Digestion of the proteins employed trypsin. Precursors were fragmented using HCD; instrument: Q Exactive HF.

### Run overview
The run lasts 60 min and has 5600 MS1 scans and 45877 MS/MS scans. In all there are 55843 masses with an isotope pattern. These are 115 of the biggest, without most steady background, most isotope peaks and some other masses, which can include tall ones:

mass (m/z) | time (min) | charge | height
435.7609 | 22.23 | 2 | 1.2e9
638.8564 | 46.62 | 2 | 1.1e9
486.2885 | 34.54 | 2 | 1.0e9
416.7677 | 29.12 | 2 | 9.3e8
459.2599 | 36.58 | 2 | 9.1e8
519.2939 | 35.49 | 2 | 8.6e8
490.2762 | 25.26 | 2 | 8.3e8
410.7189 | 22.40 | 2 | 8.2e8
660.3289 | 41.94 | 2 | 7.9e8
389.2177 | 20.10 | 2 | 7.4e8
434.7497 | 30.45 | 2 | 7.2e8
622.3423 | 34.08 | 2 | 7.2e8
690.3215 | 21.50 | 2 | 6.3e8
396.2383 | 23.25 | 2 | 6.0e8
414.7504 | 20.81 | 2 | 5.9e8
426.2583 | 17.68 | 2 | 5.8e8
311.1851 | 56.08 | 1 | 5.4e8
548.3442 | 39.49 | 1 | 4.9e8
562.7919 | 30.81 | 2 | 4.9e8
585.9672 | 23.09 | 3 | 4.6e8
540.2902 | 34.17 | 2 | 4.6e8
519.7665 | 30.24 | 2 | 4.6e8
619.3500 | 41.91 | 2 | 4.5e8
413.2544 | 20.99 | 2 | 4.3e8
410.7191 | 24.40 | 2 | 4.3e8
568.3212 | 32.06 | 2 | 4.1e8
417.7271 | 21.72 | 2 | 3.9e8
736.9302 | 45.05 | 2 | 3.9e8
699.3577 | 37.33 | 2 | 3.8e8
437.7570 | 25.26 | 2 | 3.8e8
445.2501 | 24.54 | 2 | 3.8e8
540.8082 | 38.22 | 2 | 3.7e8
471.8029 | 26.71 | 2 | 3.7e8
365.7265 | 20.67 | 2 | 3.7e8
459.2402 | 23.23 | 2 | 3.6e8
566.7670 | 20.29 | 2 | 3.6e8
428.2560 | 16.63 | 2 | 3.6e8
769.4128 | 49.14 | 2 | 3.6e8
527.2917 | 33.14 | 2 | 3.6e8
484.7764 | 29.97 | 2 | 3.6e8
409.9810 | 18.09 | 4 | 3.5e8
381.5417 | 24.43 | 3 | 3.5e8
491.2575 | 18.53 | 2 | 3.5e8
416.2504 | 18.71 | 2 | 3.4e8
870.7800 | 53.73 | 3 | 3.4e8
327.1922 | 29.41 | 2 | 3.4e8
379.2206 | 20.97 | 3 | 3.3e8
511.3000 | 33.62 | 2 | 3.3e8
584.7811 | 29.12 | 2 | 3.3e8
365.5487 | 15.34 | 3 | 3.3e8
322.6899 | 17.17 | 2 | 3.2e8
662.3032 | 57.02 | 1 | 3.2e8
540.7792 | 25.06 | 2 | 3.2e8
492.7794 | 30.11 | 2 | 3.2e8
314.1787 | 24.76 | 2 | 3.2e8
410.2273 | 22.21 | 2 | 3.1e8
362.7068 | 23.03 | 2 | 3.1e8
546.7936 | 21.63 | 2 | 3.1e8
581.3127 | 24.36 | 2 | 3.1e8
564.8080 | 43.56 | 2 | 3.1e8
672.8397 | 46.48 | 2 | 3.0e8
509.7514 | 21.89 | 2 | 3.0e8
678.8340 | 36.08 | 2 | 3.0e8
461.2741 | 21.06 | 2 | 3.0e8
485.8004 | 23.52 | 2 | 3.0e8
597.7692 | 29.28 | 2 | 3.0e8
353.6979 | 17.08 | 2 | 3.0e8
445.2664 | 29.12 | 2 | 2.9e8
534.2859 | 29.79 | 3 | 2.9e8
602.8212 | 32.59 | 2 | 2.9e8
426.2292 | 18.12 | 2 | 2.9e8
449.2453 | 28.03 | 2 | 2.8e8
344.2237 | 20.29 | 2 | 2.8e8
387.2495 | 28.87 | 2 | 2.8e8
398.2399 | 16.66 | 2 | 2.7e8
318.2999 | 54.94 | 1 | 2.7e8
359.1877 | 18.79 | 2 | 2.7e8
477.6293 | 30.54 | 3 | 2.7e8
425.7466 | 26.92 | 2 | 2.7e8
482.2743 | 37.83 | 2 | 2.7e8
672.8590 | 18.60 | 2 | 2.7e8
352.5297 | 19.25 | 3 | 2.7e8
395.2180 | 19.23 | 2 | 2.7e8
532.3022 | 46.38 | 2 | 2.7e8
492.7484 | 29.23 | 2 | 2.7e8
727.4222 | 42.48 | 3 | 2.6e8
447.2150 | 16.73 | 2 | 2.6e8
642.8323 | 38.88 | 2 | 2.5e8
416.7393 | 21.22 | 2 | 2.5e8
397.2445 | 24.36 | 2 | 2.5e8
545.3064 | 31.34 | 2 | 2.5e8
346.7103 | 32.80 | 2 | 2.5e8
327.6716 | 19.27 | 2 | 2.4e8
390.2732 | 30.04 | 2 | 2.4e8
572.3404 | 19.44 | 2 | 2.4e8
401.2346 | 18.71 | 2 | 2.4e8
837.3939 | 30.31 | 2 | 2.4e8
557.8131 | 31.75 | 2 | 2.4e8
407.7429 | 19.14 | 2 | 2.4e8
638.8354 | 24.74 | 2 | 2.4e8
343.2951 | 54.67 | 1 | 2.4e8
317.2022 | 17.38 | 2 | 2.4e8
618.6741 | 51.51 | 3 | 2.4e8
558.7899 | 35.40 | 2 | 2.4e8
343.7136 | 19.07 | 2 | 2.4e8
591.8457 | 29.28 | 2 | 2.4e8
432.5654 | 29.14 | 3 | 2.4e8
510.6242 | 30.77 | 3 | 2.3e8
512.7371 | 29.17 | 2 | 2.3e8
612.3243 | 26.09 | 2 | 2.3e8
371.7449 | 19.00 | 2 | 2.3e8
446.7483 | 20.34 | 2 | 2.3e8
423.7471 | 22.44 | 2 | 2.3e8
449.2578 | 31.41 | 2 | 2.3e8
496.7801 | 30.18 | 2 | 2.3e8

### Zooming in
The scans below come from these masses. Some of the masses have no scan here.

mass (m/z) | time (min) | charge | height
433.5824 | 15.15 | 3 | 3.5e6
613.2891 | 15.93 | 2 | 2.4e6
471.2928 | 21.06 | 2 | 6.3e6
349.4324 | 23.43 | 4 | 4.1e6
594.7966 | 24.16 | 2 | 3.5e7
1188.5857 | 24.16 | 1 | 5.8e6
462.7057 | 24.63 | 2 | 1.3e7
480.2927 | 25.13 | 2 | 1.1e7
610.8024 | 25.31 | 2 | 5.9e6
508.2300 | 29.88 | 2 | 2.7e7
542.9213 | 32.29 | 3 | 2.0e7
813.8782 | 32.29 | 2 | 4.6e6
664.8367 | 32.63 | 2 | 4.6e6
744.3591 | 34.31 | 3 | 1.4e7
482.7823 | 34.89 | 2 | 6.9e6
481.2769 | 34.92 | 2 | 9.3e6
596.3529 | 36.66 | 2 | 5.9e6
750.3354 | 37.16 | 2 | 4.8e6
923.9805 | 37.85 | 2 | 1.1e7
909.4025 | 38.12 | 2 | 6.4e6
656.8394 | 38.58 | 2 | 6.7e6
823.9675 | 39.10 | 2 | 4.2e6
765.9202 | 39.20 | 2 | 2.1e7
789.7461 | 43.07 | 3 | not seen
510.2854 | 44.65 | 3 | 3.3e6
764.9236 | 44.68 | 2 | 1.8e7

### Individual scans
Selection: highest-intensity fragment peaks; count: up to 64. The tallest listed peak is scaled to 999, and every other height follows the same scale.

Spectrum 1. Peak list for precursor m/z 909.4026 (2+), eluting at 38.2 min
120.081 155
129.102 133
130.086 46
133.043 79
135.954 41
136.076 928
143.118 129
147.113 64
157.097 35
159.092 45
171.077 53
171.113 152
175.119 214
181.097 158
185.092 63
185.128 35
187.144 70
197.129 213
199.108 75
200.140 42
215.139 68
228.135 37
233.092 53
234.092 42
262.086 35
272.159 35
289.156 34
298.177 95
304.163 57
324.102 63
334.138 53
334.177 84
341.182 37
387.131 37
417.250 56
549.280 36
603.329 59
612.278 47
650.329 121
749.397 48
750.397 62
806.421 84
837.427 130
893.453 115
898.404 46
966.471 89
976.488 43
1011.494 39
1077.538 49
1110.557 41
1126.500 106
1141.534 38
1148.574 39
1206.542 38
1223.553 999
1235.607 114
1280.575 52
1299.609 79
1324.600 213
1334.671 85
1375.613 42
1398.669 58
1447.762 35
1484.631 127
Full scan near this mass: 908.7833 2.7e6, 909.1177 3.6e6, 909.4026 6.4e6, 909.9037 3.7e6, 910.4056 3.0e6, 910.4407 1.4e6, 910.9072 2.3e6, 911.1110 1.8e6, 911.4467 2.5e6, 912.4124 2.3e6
Top candidate: GLYC(+57.02)TPC(+57.02)ESFWLER
Reliability: 99%
Fragment ions: [(175.119, "y1"), (304.163, "y2"), (417.250, "y3"), (603.329, "y4"), (750.397, "y5"), (837.427, "y6"), (966.471, "y7"), (1126.500, "y8"), (1223.553, "y9"), (612.278, "y9^2"), (1324.600, "y10"), (1484.631, "y11"), (171.113, "b2"), (334.177, "b3"), (143.118, "a2"), (181.097, "internal TP-H2O"), (199.108, "internal TP"), (234.092, "internal C(+57.02)T-CO"), (262.086, "internal C(+57.02)T"), (324.102, "internal YC(+57.02)"), (120.081, "immonium F"), (133.043, "immonium C(cam)"), (136.076, "immonium Y"), (159.092, "immonium W")]

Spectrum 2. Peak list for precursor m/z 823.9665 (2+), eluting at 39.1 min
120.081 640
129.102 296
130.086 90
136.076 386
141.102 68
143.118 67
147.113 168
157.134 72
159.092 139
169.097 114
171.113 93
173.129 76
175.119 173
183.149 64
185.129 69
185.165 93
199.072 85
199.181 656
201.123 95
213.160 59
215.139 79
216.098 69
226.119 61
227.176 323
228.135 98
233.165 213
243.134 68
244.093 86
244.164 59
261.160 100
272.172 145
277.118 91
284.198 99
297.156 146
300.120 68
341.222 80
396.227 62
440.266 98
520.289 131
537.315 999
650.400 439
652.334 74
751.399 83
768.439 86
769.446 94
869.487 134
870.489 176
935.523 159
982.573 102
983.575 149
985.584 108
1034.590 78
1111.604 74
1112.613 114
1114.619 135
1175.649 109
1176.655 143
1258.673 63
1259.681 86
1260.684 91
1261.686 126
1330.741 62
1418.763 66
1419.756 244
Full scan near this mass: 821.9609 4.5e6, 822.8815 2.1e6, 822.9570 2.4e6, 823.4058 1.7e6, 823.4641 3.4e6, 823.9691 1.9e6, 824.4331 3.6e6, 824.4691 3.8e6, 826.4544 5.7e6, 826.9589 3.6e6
Top candidate: unknown

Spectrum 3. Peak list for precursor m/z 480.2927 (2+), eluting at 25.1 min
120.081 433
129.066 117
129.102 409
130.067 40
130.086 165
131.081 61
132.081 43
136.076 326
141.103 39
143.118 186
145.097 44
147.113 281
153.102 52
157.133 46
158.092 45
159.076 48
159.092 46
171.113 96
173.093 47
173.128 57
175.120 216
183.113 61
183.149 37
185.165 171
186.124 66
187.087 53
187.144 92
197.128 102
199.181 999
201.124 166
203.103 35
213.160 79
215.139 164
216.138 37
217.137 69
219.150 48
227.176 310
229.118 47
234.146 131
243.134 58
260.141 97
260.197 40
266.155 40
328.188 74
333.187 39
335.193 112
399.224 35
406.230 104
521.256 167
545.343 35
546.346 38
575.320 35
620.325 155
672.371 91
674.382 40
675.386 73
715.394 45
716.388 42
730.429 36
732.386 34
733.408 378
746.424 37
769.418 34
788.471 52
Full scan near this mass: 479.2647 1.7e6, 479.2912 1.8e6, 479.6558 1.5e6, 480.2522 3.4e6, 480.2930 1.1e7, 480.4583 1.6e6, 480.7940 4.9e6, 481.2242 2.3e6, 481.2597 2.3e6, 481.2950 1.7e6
Top candidate: LILVDATSK
Reliability: 99%
Fragment ions: [(147.113, "y1"), (234.146, "y2"), (335.193, "y3"), (406.230, "y4"), (521.256, "y5"), (620.325, "y6"), (733.408, "y7"), (227.176, "b2"), (129.102, "y1-H2O"), (130.086, "y1-NH3"), (216.138, "y2-H2O"), (715.394, "y7-H2O"), (716.388, "y7-NH3"), (199.181, "a2"), (328.188, "internal LVD"), (399.224, "internal LVDA")]

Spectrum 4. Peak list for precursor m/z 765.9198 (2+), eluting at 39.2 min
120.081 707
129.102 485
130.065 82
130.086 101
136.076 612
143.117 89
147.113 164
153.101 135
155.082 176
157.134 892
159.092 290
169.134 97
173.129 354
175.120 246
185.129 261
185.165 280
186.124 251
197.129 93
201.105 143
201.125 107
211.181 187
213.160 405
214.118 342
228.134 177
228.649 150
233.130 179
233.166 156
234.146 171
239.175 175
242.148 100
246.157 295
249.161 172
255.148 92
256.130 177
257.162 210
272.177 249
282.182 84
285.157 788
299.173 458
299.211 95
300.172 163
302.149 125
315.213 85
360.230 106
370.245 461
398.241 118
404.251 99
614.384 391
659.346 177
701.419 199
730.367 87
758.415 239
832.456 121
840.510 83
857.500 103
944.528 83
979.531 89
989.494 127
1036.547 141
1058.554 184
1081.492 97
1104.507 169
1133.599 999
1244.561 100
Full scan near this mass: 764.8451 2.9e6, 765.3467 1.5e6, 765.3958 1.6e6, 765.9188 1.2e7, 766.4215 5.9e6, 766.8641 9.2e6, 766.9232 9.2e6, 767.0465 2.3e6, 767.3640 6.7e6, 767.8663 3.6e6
Top candidate: AIGGVPGFMSPIGLSK
Reliability: 99%
Fragment ions: [(147.113, "y1"), (234.146, "y2"), (404.251, "y4"), (614.384, "y6"), (701.419, "y7"), (832.456, "y8"), (979.531, "y9"), (1036.547, "y10"), (1133.599, "y11"), (185.129, "b2"), (242.148, "b3"), (299.173, "b4"), (398.241, "b5"), (129.102, "y1-H2O"), (130.086, "y1-NH3"), (157.134, "a2"), (370.245, "a5"), (214.118, "internal GGV"), (228.134, "internal IGG"), (302.149, "internal PGF"), (120.081, "immonium F")]

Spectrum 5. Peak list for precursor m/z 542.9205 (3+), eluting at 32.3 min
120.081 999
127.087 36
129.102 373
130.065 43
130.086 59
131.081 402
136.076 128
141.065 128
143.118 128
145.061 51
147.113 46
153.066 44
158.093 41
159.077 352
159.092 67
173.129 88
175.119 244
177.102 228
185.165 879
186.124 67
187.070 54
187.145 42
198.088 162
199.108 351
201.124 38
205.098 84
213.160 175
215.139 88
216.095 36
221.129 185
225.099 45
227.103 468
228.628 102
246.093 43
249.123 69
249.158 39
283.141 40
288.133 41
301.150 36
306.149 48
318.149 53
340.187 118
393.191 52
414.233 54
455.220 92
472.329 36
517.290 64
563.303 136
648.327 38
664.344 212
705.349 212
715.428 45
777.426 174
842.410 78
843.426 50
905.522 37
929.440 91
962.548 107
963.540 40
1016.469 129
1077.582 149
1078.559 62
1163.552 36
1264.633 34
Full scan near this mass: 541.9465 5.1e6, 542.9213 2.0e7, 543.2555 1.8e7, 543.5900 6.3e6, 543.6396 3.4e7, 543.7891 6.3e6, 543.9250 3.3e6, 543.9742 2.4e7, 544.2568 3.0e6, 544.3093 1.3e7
Top candidate: ASGFTFSSHGMGWVR
Reliability: 75%
Fragment ions: [(175.119, "y1"), (517.290, "y4"), (648.327, "y5"), (705.349, "y6"), (842.410, "y7"), (929.440, "y8"), (1016.469, "y9"), (1163.552, "y10"), (159.077, "b2"), (216.095, "b3"), (158.093, "y1-NH3"), (141.065, "b2-H2O"), (198.088, "b3-H2O"), (131.081, "a2"), (246.093, "internal GMG"), (120.081, "immonium F"), (159.092, "immonium W")]

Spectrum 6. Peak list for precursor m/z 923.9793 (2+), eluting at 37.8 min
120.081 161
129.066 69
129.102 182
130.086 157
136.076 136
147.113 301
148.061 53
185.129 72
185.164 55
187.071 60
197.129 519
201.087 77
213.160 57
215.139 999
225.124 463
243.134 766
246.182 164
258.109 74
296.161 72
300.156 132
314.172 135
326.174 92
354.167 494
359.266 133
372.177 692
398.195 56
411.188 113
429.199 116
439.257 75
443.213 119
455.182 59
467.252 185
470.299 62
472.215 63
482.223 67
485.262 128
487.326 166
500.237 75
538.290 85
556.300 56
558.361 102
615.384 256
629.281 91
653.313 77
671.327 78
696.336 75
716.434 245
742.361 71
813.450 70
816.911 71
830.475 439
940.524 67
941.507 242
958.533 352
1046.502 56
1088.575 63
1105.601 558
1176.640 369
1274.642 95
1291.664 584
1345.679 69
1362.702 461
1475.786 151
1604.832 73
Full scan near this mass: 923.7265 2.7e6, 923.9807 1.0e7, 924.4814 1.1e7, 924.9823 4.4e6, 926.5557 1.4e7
Top candidate: E(+14.02)VELADAFQNTGAQLVK
Reliability: 90%
Fragment ions: [(147.113, "y1"), (246.182, "y2"), (359.266, "y3"), (487.326, "y4"), (558.361, "y5"), (615.384, "y6"), (716.434, "y7"), (830.475, "y8"), (958.533, "y9"), (1105.601, "y10"), (1176.640, "y11"), (1291.664, "y12"), (1362.702, "y13"), (1475.786, "y14"), (1604.832, "y15"), (243.134, "b2"), (372.177, "b3"), (485.262, "b4"), (556.300, "b5"), (671.327, "b6"), (742.361, "b7"), (129.102, "y1-H2O"), (130.086, "y1-NH3"), (470.299, "y4-NH3"), (813.450, "y8-NH3"), (940.524, "y9-H2O"), (941.507, "y9-NH3"), (1088.575, "y10-NH3"), (1274.642, "y12-NH3"), (1345.679, "y13-NH3"), (225.124, "b2-H2O"), (354.167, "b3-H2O"), (467.252, "b4-H2O"), (538.290, "b5-H2O"), (653.313, "b6-H2O"), (215.139, "a2"), (129.066, "internal GA"), (185.129, "internal LA"), (185.164, "internal LV-CO"), (187.071, "internal AD"), (213.160, "internal LV"), (258.109, "internal ADA"), (296.161, "internal ELA-H2O"), (300.156, "internal LAD"), (314.172, "internal ELA"), (429.199, "internal ELAD"), (120.081, "immonium F")]

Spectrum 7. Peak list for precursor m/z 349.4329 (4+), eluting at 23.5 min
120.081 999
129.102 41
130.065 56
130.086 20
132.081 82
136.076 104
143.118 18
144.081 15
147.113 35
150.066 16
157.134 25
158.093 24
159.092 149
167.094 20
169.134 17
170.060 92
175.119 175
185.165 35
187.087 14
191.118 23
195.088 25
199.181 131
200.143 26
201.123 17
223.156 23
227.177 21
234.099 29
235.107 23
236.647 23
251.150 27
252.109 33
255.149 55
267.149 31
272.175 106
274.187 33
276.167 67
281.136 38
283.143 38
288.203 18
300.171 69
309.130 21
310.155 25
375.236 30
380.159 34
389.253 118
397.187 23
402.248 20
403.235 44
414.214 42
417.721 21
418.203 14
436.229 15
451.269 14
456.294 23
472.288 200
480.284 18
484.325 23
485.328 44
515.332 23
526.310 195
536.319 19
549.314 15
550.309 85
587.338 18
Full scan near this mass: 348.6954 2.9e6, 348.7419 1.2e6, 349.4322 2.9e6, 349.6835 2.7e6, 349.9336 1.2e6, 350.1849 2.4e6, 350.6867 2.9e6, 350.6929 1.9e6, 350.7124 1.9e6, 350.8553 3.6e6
Top candidate: WLNFGGGHHITR
Reliability: 99%
Fragment ions: [(175.119, "y1"), (276.167, "y2"), (389.253, "y3"), (526.310, "y4"), (417.721, "y8^2"), (300.171, "b2"), (414.214, "b3"), (158.093, "y1-NH3"), (255.149, "y4-NH3^2"), (397.187, "b3-NH3"), (272.175, "a2"), (167.094, "internal GH-CO"), (195.088, "internal GH"), (223.156, "internal HI-CO"), (251.150, "internal HI"), (252.109, "internal GGH"), (309.130, "internal GGGH"), (120.081, "immonium F"), (159.092, "immonium W")]

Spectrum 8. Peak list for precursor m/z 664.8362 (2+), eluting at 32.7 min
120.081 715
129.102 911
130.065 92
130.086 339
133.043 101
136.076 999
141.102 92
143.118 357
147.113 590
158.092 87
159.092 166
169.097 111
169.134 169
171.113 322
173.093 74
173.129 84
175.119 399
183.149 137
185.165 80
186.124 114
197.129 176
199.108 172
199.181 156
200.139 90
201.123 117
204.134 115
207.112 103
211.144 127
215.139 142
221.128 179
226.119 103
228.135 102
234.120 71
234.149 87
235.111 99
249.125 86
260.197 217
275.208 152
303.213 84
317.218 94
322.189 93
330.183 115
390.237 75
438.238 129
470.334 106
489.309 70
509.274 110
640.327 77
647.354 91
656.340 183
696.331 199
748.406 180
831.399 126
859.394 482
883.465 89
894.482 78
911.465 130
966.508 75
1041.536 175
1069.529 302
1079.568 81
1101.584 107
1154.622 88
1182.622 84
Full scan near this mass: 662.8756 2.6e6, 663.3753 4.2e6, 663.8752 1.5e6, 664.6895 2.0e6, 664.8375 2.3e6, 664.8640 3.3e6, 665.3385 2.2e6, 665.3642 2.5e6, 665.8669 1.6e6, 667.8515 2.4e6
Top candidate: AVQM(+15.99)NIFAGFSK
Reliability: 99%
Fragment ions: [(147.113, "y1"), (438.238, "y4"), (509.274, "y5"), (656.340, "y6"), (883.465, "y8"), (171.113, "b2"), (129.102, "y1-H2O"), (130.086, "y1-NH3"), (966.508, "y9-CH4SO"), (143.118, "a2"), (120.081, "immonium F")]

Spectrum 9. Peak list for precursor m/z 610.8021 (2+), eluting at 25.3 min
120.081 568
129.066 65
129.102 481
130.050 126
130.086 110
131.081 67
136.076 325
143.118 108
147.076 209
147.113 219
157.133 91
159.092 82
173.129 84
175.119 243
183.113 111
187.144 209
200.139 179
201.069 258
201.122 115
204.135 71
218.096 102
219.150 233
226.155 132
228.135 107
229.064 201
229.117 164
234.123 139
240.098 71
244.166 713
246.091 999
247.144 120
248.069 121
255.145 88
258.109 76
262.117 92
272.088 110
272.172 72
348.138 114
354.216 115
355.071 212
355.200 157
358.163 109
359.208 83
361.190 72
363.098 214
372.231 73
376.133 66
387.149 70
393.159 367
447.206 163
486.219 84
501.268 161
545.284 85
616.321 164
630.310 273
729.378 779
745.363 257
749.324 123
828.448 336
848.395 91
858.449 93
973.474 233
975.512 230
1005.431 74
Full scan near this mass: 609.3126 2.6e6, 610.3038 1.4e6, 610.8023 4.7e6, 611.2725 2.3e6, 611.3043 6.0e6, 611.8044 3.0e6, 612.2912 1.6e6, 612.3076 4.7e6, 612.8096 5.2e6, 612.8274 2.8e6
Top candidate: MNFVVEEQPK
Reliability: 99%
Fragment ions: [(147.113, "y1"), (244.166, "y2"), (501.268, "y4"), (630.310, "y5"), (729.378, "y6"), (828.448, "y7"), (975.512, "y8"), (545.284, "y9^2"), (246.091, "b2"), (393.159, "b3"), (129.102, "y1-H2O"), (130.086, "y1-NH3"), (226.155, "y2-H2O"), (354.216, "y3-H2O"), (355.200, "y3-NH3"), (229.064, "b2-NH3"), (376.133, "b3-NH3"), (218.096, "a2"), (201.122, "internal VE-CO"), (219.150, "internal FV-CO"), (229.117, "internal VE"), (234.123, "internal NF-CO"), (240.098, "internal EQ-H2O"), (247.144, "internal FV"), (258.109, "internal EQ"), (262.117, "internal NF"), (358.163, "internal VEE"), (361.190, "internal NFV"), (387.149, "internal EEQ"), (486.219, "internal VEEQ"), (120.081, "immonium F")]

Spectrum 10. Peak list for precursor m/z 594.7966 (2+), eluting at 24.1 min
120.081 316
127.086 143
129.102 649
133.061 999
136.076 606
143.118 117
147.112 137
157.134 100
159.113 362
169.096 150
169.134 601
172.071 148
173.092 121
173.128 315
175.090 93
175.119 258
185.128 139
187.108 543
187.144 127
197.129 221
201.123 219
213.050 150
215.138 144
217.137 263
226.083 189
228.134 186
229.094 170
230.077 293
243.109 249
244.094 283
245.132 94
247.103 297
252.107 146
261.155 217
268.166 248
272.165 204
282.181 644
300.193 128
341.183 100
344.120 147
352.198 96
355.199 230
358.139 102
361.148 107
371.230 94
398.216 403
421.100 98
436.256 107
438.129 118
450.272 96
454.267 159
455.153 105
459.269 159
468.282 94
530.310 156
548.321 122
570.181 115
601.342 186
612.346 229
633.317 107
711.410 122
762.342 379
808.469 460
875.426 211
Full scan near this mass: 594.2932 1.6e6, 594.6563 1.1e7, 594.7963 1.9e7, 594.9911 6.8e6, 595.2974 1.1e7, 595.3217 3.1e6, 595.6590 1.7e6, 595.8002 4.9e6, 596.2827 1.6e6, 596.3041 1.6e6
Top candidate: VSIATLNENNN
Reliability: 90%
Fragment ions: [(133.061, "y1"), (247.103, "y2"), (361.148, "y3"), (187.108, "b2"), (300.193, "b3"), (371.230, "b4"), (229.094, "y2-H2O"), (230.077, "y2-NH3"), (344.120, "y3-NH3"), (169.096, "b2-H2O"), (282.181, "b3-H2O"), (454.267, "b5-H2O"), (159.113, "a2"), (358.139, "internal NEN")]

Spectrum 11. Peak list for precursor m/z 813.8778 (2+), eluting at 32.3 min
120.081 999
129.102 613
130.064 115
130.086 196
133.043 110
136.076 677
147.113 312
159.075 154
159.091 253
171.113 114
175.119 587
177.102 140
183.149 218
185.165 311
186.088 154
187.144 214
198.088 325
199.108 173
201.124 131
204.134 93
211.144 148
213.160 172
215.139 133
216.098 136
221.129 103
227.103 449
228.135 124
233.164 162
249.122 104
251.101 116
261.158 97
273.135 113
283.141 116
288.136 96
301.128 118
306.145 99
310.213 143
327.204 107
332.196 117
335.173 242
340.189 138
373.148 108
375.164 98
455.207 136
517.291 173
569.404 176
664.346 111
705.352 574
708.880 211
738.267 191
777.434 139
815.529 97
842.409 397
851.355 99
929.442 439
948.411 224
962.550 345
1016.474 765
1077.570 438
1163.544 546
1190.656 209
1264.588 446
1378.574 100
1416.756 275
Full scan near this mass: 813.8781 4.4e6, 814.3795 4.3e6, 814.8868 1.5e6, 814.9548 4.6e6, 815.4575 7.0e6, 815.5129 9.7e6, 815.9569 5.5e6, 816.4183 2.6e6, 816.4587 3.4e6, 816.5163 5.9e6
Top candidate: ASGFTFSSHGMGWVR
Reliability: 75%
Fragment ions: [(175.119, "y1"), (517.291, "y4"), (705.352, "y6"), (842.409, "y7"), (929.442, "y8"), (1016.474, "y9"), (1163.544, "y10"), (1264.588, "y11"), (159.075, "b2"), (216.098, "b3"), (198.088, "b3-H2O"), (288.136, "internal GFT-H2O"), (306.145, "internal GFT"), (120.081, "immonium F"), (159.091, "immonium W")]

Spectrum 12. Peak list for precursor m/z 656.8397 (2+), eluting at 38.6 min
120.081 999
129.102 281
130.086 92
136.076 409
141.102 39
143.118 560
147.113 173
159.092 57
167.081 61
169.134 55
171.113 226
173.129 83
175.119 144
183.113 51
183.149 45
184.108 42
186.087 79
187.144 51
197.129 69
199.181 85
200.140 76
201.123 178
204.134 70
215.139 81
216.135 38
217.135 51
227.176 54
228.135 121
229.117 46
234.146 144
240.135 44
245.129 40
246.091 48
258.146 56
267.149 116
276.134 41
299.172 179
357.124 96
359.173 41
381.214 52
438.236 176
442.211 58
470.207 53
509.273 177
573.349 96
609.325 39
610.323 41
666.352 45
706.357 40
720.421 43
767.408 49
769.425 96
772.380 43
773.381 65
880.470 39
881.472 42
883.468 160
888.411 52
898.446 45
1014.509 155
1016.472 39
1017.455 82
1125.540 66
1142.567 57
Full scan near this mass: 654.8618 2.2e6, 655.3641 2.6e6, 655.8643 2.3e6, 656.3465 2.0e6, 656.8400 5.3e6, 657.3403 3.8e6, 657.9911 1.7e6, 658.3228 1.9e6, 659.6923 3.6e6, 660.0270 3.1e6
Compared with scan 8, this peptide measures about 15.99 Da lighter. The peaks in common include that scan's b2, y1, y4, y5 and y8.
Top candidate: AVQMNIFAGFSK
Reliability: 99%
Fragment ions: [(147.113, "y1"), (234.146, "y2"), (381.214, "y3"), (438.236, "y4"), (509.273, "y5"), (769.425, "y7"), (883.468, "y8"), (1014.509, "y9"), (1142.567, "y10"), (171.113, "b2"), (299.172, "b3"), (129.102, "y1-H2O"), (130.086, "y1-NH3"), (216.135, "y2-H2O"), (1125.540, "y10-NH3"), (143.118, "a2"), (200.140, "internal VQ-CO"), (228.135, "internal VQ"), (246.091, "internal MN"), (276.134, "internal FAG"), (359.173, "internal VQM"), (120.081, "immonium F")]

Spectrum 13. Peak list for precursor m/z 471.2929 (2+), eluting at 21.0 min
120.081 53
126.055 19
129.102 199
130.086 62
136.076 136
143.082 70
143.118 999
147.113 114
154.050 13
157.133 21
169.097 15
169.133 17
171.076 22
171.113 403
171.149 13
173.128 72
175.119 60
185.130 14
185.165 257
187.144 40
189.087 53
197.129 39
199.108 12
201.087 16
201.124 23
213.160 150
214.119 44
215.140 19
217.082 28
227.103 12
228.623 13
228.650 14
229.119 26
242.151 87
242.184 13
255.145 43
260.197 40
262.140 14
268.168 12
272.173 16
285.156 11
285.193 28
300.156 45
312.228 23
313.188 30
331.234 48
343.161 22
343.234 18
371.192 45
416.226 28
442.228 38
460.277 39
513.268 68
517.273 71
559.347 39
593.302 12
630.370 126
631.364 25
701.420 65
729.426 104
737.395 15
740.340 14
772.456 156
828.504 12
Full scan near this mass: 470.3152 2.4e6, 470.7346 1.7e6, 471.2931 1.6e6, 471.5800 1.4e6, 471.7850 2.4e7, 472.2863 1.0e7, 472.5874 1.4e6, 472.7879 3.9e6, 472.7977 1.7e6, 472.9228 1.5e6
Top candidate: IVVITGSPR
Reliability: 45%
Also possible: IVVLTGSPR 45%
These differ only by I and L, which have the same mass.
Fragment ions (top candidate): [(175.119, "y1"), (272.173, "y2"), (416.226, "y4"), (517.273, "y5"), (729.426, "y7"), (213.160, "b2"), (312.228, "b3"), (255.145, "y2-NH3"), (185.165, "a2")]

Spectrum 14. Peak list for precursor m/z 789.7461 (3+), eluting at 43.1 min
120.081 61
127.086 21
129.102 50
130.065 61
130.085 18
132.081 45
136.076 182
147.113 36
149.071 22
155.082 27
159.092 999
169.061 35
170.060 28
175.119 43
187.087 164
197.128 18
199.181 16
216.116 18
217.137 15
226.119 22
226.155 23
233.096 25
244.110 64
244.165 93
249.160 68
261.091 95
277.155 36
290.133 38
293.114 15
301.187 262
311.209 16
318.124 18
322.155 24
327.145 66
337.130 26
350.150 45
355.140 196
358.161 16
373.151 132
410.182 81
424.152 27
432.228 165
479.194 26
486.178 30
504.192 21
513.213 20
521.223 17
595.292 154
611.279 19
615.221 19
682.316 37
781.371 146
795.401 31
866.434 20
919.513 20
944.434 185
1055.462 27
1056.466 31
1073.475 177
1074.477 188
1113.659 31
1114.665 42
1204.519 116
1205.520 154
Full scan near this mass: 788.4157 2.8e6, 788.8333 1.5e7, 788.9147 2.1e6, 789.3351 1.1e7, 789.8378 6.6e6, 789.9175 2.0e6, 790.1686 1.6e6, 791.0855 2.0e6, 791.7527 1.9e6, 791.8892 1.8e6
Top candidate: LYDEILVPAGLTNTAIAYESGR isolated at M+1
Reliability: 80%
Fragment ions: [(175.119, "y1"), (611.279, "y5"), (682.316, "y6"), (795.401, "y7"), (866.434, "y8"), (277.155, "b2"), (521.223, "b4"), (249.160, "a2"), (136.076, "immonium Y")]

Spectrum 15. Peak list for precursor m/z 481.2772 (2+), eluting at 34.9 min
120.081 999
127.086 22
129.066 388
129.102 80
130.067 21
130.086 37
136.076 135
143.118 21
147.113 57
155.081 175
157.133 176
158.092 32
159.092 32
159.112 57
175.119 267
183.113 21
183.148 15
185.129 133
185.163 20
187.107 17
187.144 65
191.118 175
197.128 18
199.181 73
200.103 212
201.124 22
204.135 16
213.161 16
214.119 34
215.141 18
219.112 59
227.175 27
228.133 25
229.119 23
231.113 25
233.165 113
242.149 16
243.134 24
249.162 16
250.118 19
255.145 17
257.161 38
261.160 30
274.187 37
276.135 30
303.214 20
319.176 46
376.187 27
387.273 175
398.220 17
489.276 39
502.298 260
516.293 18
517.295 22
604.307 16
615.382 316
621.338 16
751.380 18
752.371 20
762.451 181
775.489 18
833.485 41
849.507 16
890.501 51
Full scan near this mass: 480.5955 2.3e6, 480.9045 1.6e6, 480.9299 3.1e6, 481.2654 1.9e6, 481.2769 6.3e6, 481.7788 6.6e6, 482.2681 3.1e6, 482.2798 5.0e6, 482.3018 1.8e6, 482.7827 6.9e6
Top candidate: AGAFLDLVR
Reliability: 99%
Fragment ions: [(175.119, "y1"), (274.187, "y2"), (387.273, "y3"), (502.298, "y4"), (615.382, "y5"), (762.451, "y6"), (833.485, "y7"), (890.501, "y8"), (129.066, "b2"), (200.103, "b3"), (158.092, "y1-NH3"), (257.161, "y2-NH3"), (185.163, "internal LV-CO"), (191.118, "internal AF-CO"), (201.124, "internal LD-CO"), (213.161, "internal LV"), (219.112, "internal AF"), (229.119, "internal LD"), (233.165, "internal FL-CO"), (261.160, "internal FL"), (276.135, "internal GAF"), (376.187, "internal FLD"), (120.081, "immonium F")]

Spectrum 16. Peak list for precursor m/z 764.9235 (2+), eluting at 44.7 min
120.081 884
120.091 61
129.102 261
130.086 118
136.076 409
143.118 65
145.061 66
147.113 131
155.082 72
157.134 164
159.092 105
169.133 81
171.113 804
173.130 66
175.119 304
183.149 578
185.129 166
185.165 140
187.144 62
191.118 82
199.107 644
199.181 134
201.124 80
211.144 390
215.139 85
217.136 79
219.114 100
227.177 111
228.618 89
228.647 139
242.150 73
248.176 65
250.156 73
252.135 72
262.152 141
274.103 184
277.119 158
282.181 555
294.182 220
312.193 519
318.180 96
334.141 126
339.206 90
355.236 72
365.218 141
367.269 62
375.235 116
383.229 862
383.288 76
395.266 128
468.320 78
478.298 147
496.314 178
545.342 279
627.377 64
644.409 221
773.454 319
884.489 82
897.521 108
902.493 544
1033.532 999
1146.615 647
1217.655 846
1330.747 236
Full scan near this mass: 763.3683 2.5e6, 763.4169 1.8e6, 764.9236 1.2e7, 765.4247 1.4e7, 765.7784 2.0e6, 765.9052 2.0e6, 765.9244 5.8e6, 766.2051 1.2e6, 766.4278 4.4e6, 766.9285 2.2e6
Top candidate: TPIALMEEVGILSR
Reliability: 99%
Fragment ions: [(175.119, "y1"), (262.152, "y2"), (375.235, "y3"), (545.342, "y5"), (644.409, "y6"), (773.454, "y7"), (902.493, "y8"), (1033.532, "y9"), (1146.615, "y10"), (1217.655, "y11"), (1330.747, "y12"), (199.107, "b2"), (312.193, "b3"), (383.229, "b4"), (496.314, "b5"), (627.377, "y6-NH3"), (884.489, "y8-H2O"), (294.182, "b3-H2O"), (365.218, "b4-H2O"), (478.298, "b5-H2O"), (171.113, "a2"), (355.236, "a4"), (468.320, "a5"), (157.134, "internal IA-CO"), (173.130, "internal LS-CO"), (183.149, "internal PI-CO"), (185.129, "internal IA"), (199.181, "internal IL-CO"), (201.124, "internal LS"), (211.144, "internal PI"), (227.177, "internal IL"), (282.181, "internal PIA"), (395.266, "internal PIAL")]

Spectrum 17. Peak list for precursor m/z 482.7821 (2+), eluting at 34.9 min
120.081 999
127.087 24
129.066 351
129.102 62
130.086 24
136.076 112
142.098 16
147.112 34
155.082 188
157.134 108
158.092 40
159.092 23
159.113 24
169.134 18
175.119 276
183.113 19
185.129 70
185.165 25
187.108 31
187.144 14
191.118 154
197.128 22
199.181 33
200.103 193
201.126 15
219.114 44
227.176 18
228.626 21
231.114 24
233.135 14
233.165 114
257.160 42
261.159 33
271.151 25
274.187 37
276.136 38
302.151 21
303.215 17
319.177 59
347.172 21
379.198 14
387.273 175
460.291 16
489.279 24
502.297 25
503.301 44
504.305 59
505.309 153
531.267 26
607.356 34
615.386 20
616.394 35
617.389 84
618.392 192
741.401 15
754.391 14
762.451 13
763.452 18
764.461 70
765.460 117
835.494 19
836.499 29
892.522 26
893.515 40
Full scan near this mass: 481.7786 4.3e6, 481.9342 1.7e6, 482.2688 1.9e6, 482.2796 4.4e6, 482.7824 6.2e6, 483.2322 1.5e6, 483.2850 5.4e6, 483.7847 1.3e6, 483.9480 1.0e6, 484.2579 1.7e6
Top candidate: AGAFLDLVR isolated at M+3
Reliability: 99%
Fragment ions: [(175.119, "y1"), (274.187, "y2"), (387.273, "y3"), (502.297, "y4"), (615.386, "y5"), (762.451, "y6"), (129.066, "b2"), (200.103, "b3"), (347.172, "b4"), (158.092, "y1-NH3"), (257.160, "y2-NH3"), (319.177, "a4"), (191.118, "internal AF-CO"), (219.114, "internal AF"), (233.165, "internal FL-CO"), (261.159, "internal FL"), (276.136, "internal GAF"), (120.081, "immonium F"), (503.301, "y4 13C"), (504.305, "y4 13C2"), (505.309, "y4 13C3"), (616.394, "y5 13C"), (763.452, "y6 13C"), (764.461, "y6 13C2"), (765.460, "y6 13C3")]

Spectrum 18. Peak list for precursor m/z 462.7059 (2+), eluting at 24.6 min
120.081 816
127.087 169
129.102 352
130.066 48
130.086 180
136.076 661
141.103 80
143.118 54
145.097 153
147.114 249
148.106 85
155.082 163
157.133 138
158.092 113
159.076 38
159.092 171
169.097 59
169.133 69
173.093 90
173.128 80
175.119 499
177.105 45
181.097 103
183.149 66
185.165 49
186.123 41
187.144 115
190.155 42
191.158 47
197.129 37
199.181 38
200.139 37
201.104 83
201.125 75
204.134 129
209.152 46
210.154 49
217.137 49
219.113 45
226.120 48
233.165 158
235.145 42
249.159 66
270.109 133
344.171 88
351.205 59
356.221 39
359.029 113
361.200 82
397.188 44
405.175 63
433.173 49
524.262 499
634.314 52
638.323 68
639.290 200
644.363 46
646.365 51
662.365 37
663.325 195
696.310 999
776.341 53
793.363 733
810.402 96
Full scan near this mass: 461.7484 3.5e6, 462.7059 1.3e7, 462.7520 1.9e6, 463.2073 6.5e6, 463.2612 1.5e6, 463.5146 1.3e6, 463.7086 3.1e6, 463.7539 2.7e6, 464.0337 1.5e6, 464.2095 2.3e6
Top candidate: MPGDYWR
Reliability: 99%
Fragment ions: [(175.119, "y1"), (361.200, "y2"), (524.262, "y3"), (639.290, "y4"), (696.310, "y5"), (793.363, "y6"), (397.188, "y6^2"), (158.092, "y1-NH3"), (344.171, "y2-NH3"), (776.341, "y6-NH3"), (201.104, "a2"), (127.087, "internal PG-CO"), (155.082, "internal PG"), (270.109, "internal PGD"), (433.173, "internal PGDY"), (136.076, "immonium Y"), (159.092, "immonium W")]

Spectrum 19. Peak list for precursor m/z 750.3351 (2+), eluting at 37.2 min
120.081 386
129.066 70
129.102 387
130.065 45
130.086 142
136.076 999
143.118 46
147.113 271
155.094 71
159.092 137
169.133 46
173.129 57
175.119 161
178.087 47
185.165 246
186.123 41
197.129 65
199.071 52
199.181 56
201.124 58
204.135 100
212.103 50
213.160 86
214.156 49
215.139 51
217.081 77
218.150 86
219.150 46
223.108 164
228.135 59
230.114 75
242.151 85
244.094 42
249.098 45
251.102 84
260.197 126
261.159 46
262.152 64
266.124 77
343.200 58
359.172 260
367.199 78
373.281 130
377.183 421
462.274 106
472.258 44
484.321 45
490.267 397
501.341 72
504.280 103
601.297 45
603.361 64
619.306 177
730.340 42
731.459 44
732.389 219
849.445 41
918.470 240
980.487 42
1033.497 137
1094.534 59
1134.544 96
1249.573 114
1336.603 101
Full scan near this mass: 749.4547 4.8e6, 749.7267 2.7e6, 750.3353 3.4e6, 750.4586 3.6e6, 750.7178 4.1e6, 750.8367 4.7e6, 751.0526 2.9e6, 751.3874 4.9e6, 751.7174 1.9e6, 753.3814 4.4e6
Top candidate: YSDTDWLDEISR
Reliability: 99%
Fragment ions: [(175.119, "y1"), (262.152, "y2"), (504.280, "y4"), (619.306, "y5"), (732.389, "y6"), (918.470, "y7"), (1033.497, "y8"), (1134.544, "y9"), (1249.573, "y10"), (1336.603, "y11"), (251.102, "b2"), (601.297, "y5-H2O"), (223.108, "a2"), (136.076, "immonium Y"), (159.092, "immonium W")]

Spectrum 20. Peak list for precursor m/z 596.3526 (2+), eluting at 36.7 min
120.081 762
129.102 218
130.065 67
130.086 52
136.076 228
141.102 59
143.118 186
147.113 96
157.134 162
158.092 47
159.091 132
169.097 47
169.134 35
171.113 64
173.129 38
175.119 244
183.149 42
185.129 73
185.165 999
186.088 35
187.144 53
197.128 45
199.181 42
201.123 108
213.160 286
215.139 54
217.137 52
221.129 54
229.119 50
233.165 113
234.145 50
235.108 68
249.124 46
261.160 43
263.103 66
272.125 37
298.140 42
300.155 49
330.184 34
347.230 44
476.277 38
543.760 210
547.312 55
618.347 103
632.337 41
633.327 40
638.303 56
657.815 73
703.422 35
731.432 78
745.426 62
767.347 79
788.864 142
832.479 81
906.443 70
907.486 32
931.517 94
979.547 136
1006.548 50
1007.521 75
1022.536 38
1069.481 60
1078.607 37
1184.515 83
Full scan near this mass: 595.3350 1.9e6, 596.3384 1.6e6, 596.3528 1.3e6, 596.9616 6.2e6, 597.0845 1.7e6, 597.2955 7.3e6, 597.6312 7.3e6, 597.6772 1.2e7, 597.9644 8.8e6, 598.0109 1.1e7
Top candidate: IVFTLAAEISK
Reliability: 99%
Fragment ions: [(147.113, "y1"), (234.145, "y2"), (347.230, "y3"), (476.277, "y4"), (547.312, "y5"), (618.347, "y6"), (731.432, "y7"), (832.479, "y8"), (979.547, "y9"), (1078.607, "y10"), (213.160, "b2"), (129.102, "y1-H2O"), (130.086, "y1-NH3"), (185.165, "a2"), (157.134, "internal LA-CO"), (173.129, "internal IS-CO"), (185.129, "internal LA"), (187.144, "internal TL-CO"), (197.128, "internal TL-H2O"), (201.123, "internal IS"), (215.139, "internal TL"), (221.129, "internal FT-CO"), (249.124, "internal FT"), (272.125, "internal AAE"), (120.081, "immonium F")]

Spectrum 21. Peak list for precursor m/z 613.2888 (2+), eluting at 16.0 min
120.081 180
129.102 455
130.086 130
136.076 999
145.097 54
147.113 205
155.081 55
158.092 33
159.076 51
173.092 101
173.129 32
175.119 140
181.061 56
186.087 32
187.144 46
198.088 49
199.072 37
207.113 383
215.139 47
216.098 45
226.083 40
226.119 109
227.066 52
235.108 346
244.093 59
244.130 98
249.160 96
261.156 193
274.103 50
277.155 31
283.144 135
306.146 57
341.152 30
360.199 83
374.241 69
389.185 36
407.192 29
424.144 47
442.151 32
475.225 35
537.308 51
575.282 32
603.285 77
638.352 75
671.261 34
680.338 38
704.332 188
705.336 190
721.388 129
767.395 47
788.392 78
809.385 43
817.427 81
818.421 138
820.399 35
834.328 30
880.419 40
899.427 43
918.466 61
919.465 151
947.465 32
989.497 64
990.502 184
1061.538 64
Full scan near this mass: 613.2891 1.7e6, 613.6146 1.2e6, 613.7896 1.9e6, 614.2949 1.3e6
Top candidate: QDNTETYLNK
Reliability: 99%
Fragment ions: [(147.113, "y1"), (261.156, "y2"), (374.241, "y3"), (537.308, "y4"), (638.352, "y5"), (767.395, "y6"), (244.093, "b2"), (129.102, "y1-H2O"), (130.086, "y1-NH3"), (244.130, "y2-NH3"), (226.083, "b2-H2O"), (227.066, "b2-NH3"), (671.261, "b6-H2O"), (834.328, "b7-H2O"), (216.098, "a2"), (136.076, "immonium Y")]

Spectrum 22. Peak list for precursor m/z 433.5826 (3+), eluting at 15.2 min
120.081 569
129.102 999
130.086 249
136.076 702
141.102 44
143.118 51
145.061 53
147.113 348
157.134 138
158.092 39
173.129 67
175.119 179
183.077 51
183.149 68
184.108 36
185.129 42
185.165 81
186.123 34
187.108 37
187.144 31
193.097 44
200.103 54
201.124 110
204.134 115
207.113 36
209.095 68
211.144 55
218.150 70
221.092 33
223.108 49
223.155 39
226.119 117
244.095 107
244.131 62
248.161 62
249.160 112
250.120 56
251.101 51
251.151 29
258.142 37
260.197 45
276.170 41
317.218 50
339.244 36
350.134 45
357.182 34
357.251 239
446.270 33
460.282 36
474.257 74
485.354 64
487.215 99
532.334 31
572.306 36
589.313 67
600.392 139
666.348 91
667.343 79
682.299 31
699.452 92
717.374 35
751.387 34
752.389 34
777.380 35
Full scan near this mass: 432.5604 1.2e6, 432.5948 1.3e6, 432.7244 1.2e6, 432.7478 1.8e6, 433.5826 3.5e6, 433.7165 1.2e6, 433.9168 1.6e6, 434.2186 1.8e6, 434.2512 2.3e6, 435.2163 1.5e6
Top candidate: DKGGELVDKPLK
Reliability: 90%
Fragment ions: [(147.113, "y1"), (260.197, "y2"), (357.251, "y3"), (485.354, "y4"), (699.452, "y6"), (244.131, "b2"), (487.215, "b5"), (129.102, "y1-H2O"), (130.086, "y1-NH3"), (226.119, "b2-H2O")]

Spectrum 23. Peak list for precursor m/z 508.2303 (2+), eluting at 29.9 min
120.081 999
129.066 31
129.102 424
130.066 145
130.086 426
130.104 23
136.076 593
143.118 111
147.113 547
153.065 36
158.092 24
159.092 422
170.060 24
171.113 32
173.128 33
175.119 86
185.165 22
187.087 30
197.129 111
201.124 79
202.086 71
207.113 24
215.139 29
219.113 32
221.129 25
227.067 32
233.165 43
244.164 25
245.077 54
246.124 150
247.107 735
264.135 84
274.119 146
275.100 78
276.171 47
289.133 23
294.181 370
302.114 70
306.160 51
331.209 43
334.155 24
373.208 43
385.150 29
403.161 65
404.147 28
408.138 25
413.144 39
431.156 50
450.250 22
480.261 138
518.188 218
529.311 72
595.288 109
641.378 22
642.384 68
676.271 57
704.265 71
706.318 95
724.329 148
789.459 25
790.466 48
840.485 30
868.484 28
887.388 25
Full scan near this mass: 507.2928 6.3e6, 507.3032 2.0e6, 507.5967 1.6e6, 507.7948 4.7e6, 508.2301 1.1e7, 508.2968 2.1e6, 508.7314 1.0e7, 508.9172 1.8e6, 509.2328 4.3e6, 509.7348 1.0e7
Top candidate: QYEDWFK
Reliability: 99%
Fragment ions: [(147.113, "y1"), (294.181, "y2"), (480.261, "y3"), (595.288, "y4"), (724.329, "y5"), (887.388, "y6"), (129.102, "y1-H2O"), (130.086, "y1-NH3"), (276.171, "y2-H2O"), (706.318, "y5-H2O"), (274.119, "b2-H2O"), (275.100, "b2-NH3"), (403.161, "b3-H2O"), (404.147, "b3-NH3"), (518.188, "b4-H2O"), (704.265, "b5-H2O"), (264.135, "a2"), (227.067, "internal ED-H2O"), (245.077, "internal ED"), (302.114, "internal DW"), (306.160, "internal WF-CO"), (334.155, "internal WF"), (408.138, "internal YED"), (413.144, "internal EDW-H2O"), (431.156, "internal EDW"), (120.081, "immonium F"), (136.076, "immonium Y"), (159.092, "immonium W"), (130.104, "y1-H2O 13C")]

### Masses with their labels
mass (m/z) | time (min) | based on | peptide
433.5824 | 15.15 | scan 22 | DKGGELVDKPLK
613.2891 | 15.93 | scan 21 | QDNTETYLNK
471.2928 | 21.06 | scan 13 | IVVITGSPR (I or L uncertain)
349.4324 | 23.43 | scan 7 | WLNFGGGHHITR
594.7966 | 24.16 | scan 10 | VSIATLNENNN
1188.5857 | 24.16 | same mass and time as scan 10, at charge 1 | VSIATLNENNN
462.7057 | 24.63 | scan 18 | MPGDYWR
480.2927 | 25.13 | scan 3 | LILVDATSK
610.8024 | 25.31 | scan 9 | MNFVVEEQPK
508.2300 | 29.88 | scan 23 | QYEDWFK
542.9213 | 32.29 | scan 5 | ASGFTFSSHGMGWVR (uncertain)
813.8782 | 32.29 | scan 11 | ASGFTFSSHGMGWVR (uncertain)
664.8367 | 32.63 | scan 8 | AVQM(+15.99)NIFAGFSK
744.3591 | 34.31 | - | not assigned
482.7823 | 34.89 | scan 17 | AGAFLDLVR isolated at M+3
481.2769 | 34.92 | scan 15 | AGAFLDLVR
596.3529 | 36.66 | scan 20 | IVFTLAAEISK
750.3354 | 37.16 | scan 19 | YSDTDWLDEISR
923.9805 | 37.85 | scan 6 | E(+14.02)VELADAFQNTGAQLVK
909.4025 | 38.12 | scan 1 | GLYC(+57.02)TPC(+57.02)ESFWLER
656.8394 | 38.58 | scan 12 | AVQMNIFAGFSK
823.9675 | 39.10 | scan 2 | not assigned
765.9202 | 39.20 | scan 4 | AIGGVPGFMSPIGLSK
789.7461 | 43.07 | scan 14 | LYDEILVPAGLTNTAIAYESGR isolated at M+1 (uncertain)
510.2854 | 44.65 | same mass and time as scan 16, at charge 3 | TPIALMEEVGILSR
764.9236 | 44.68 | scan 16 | TPIALMEEVGILSR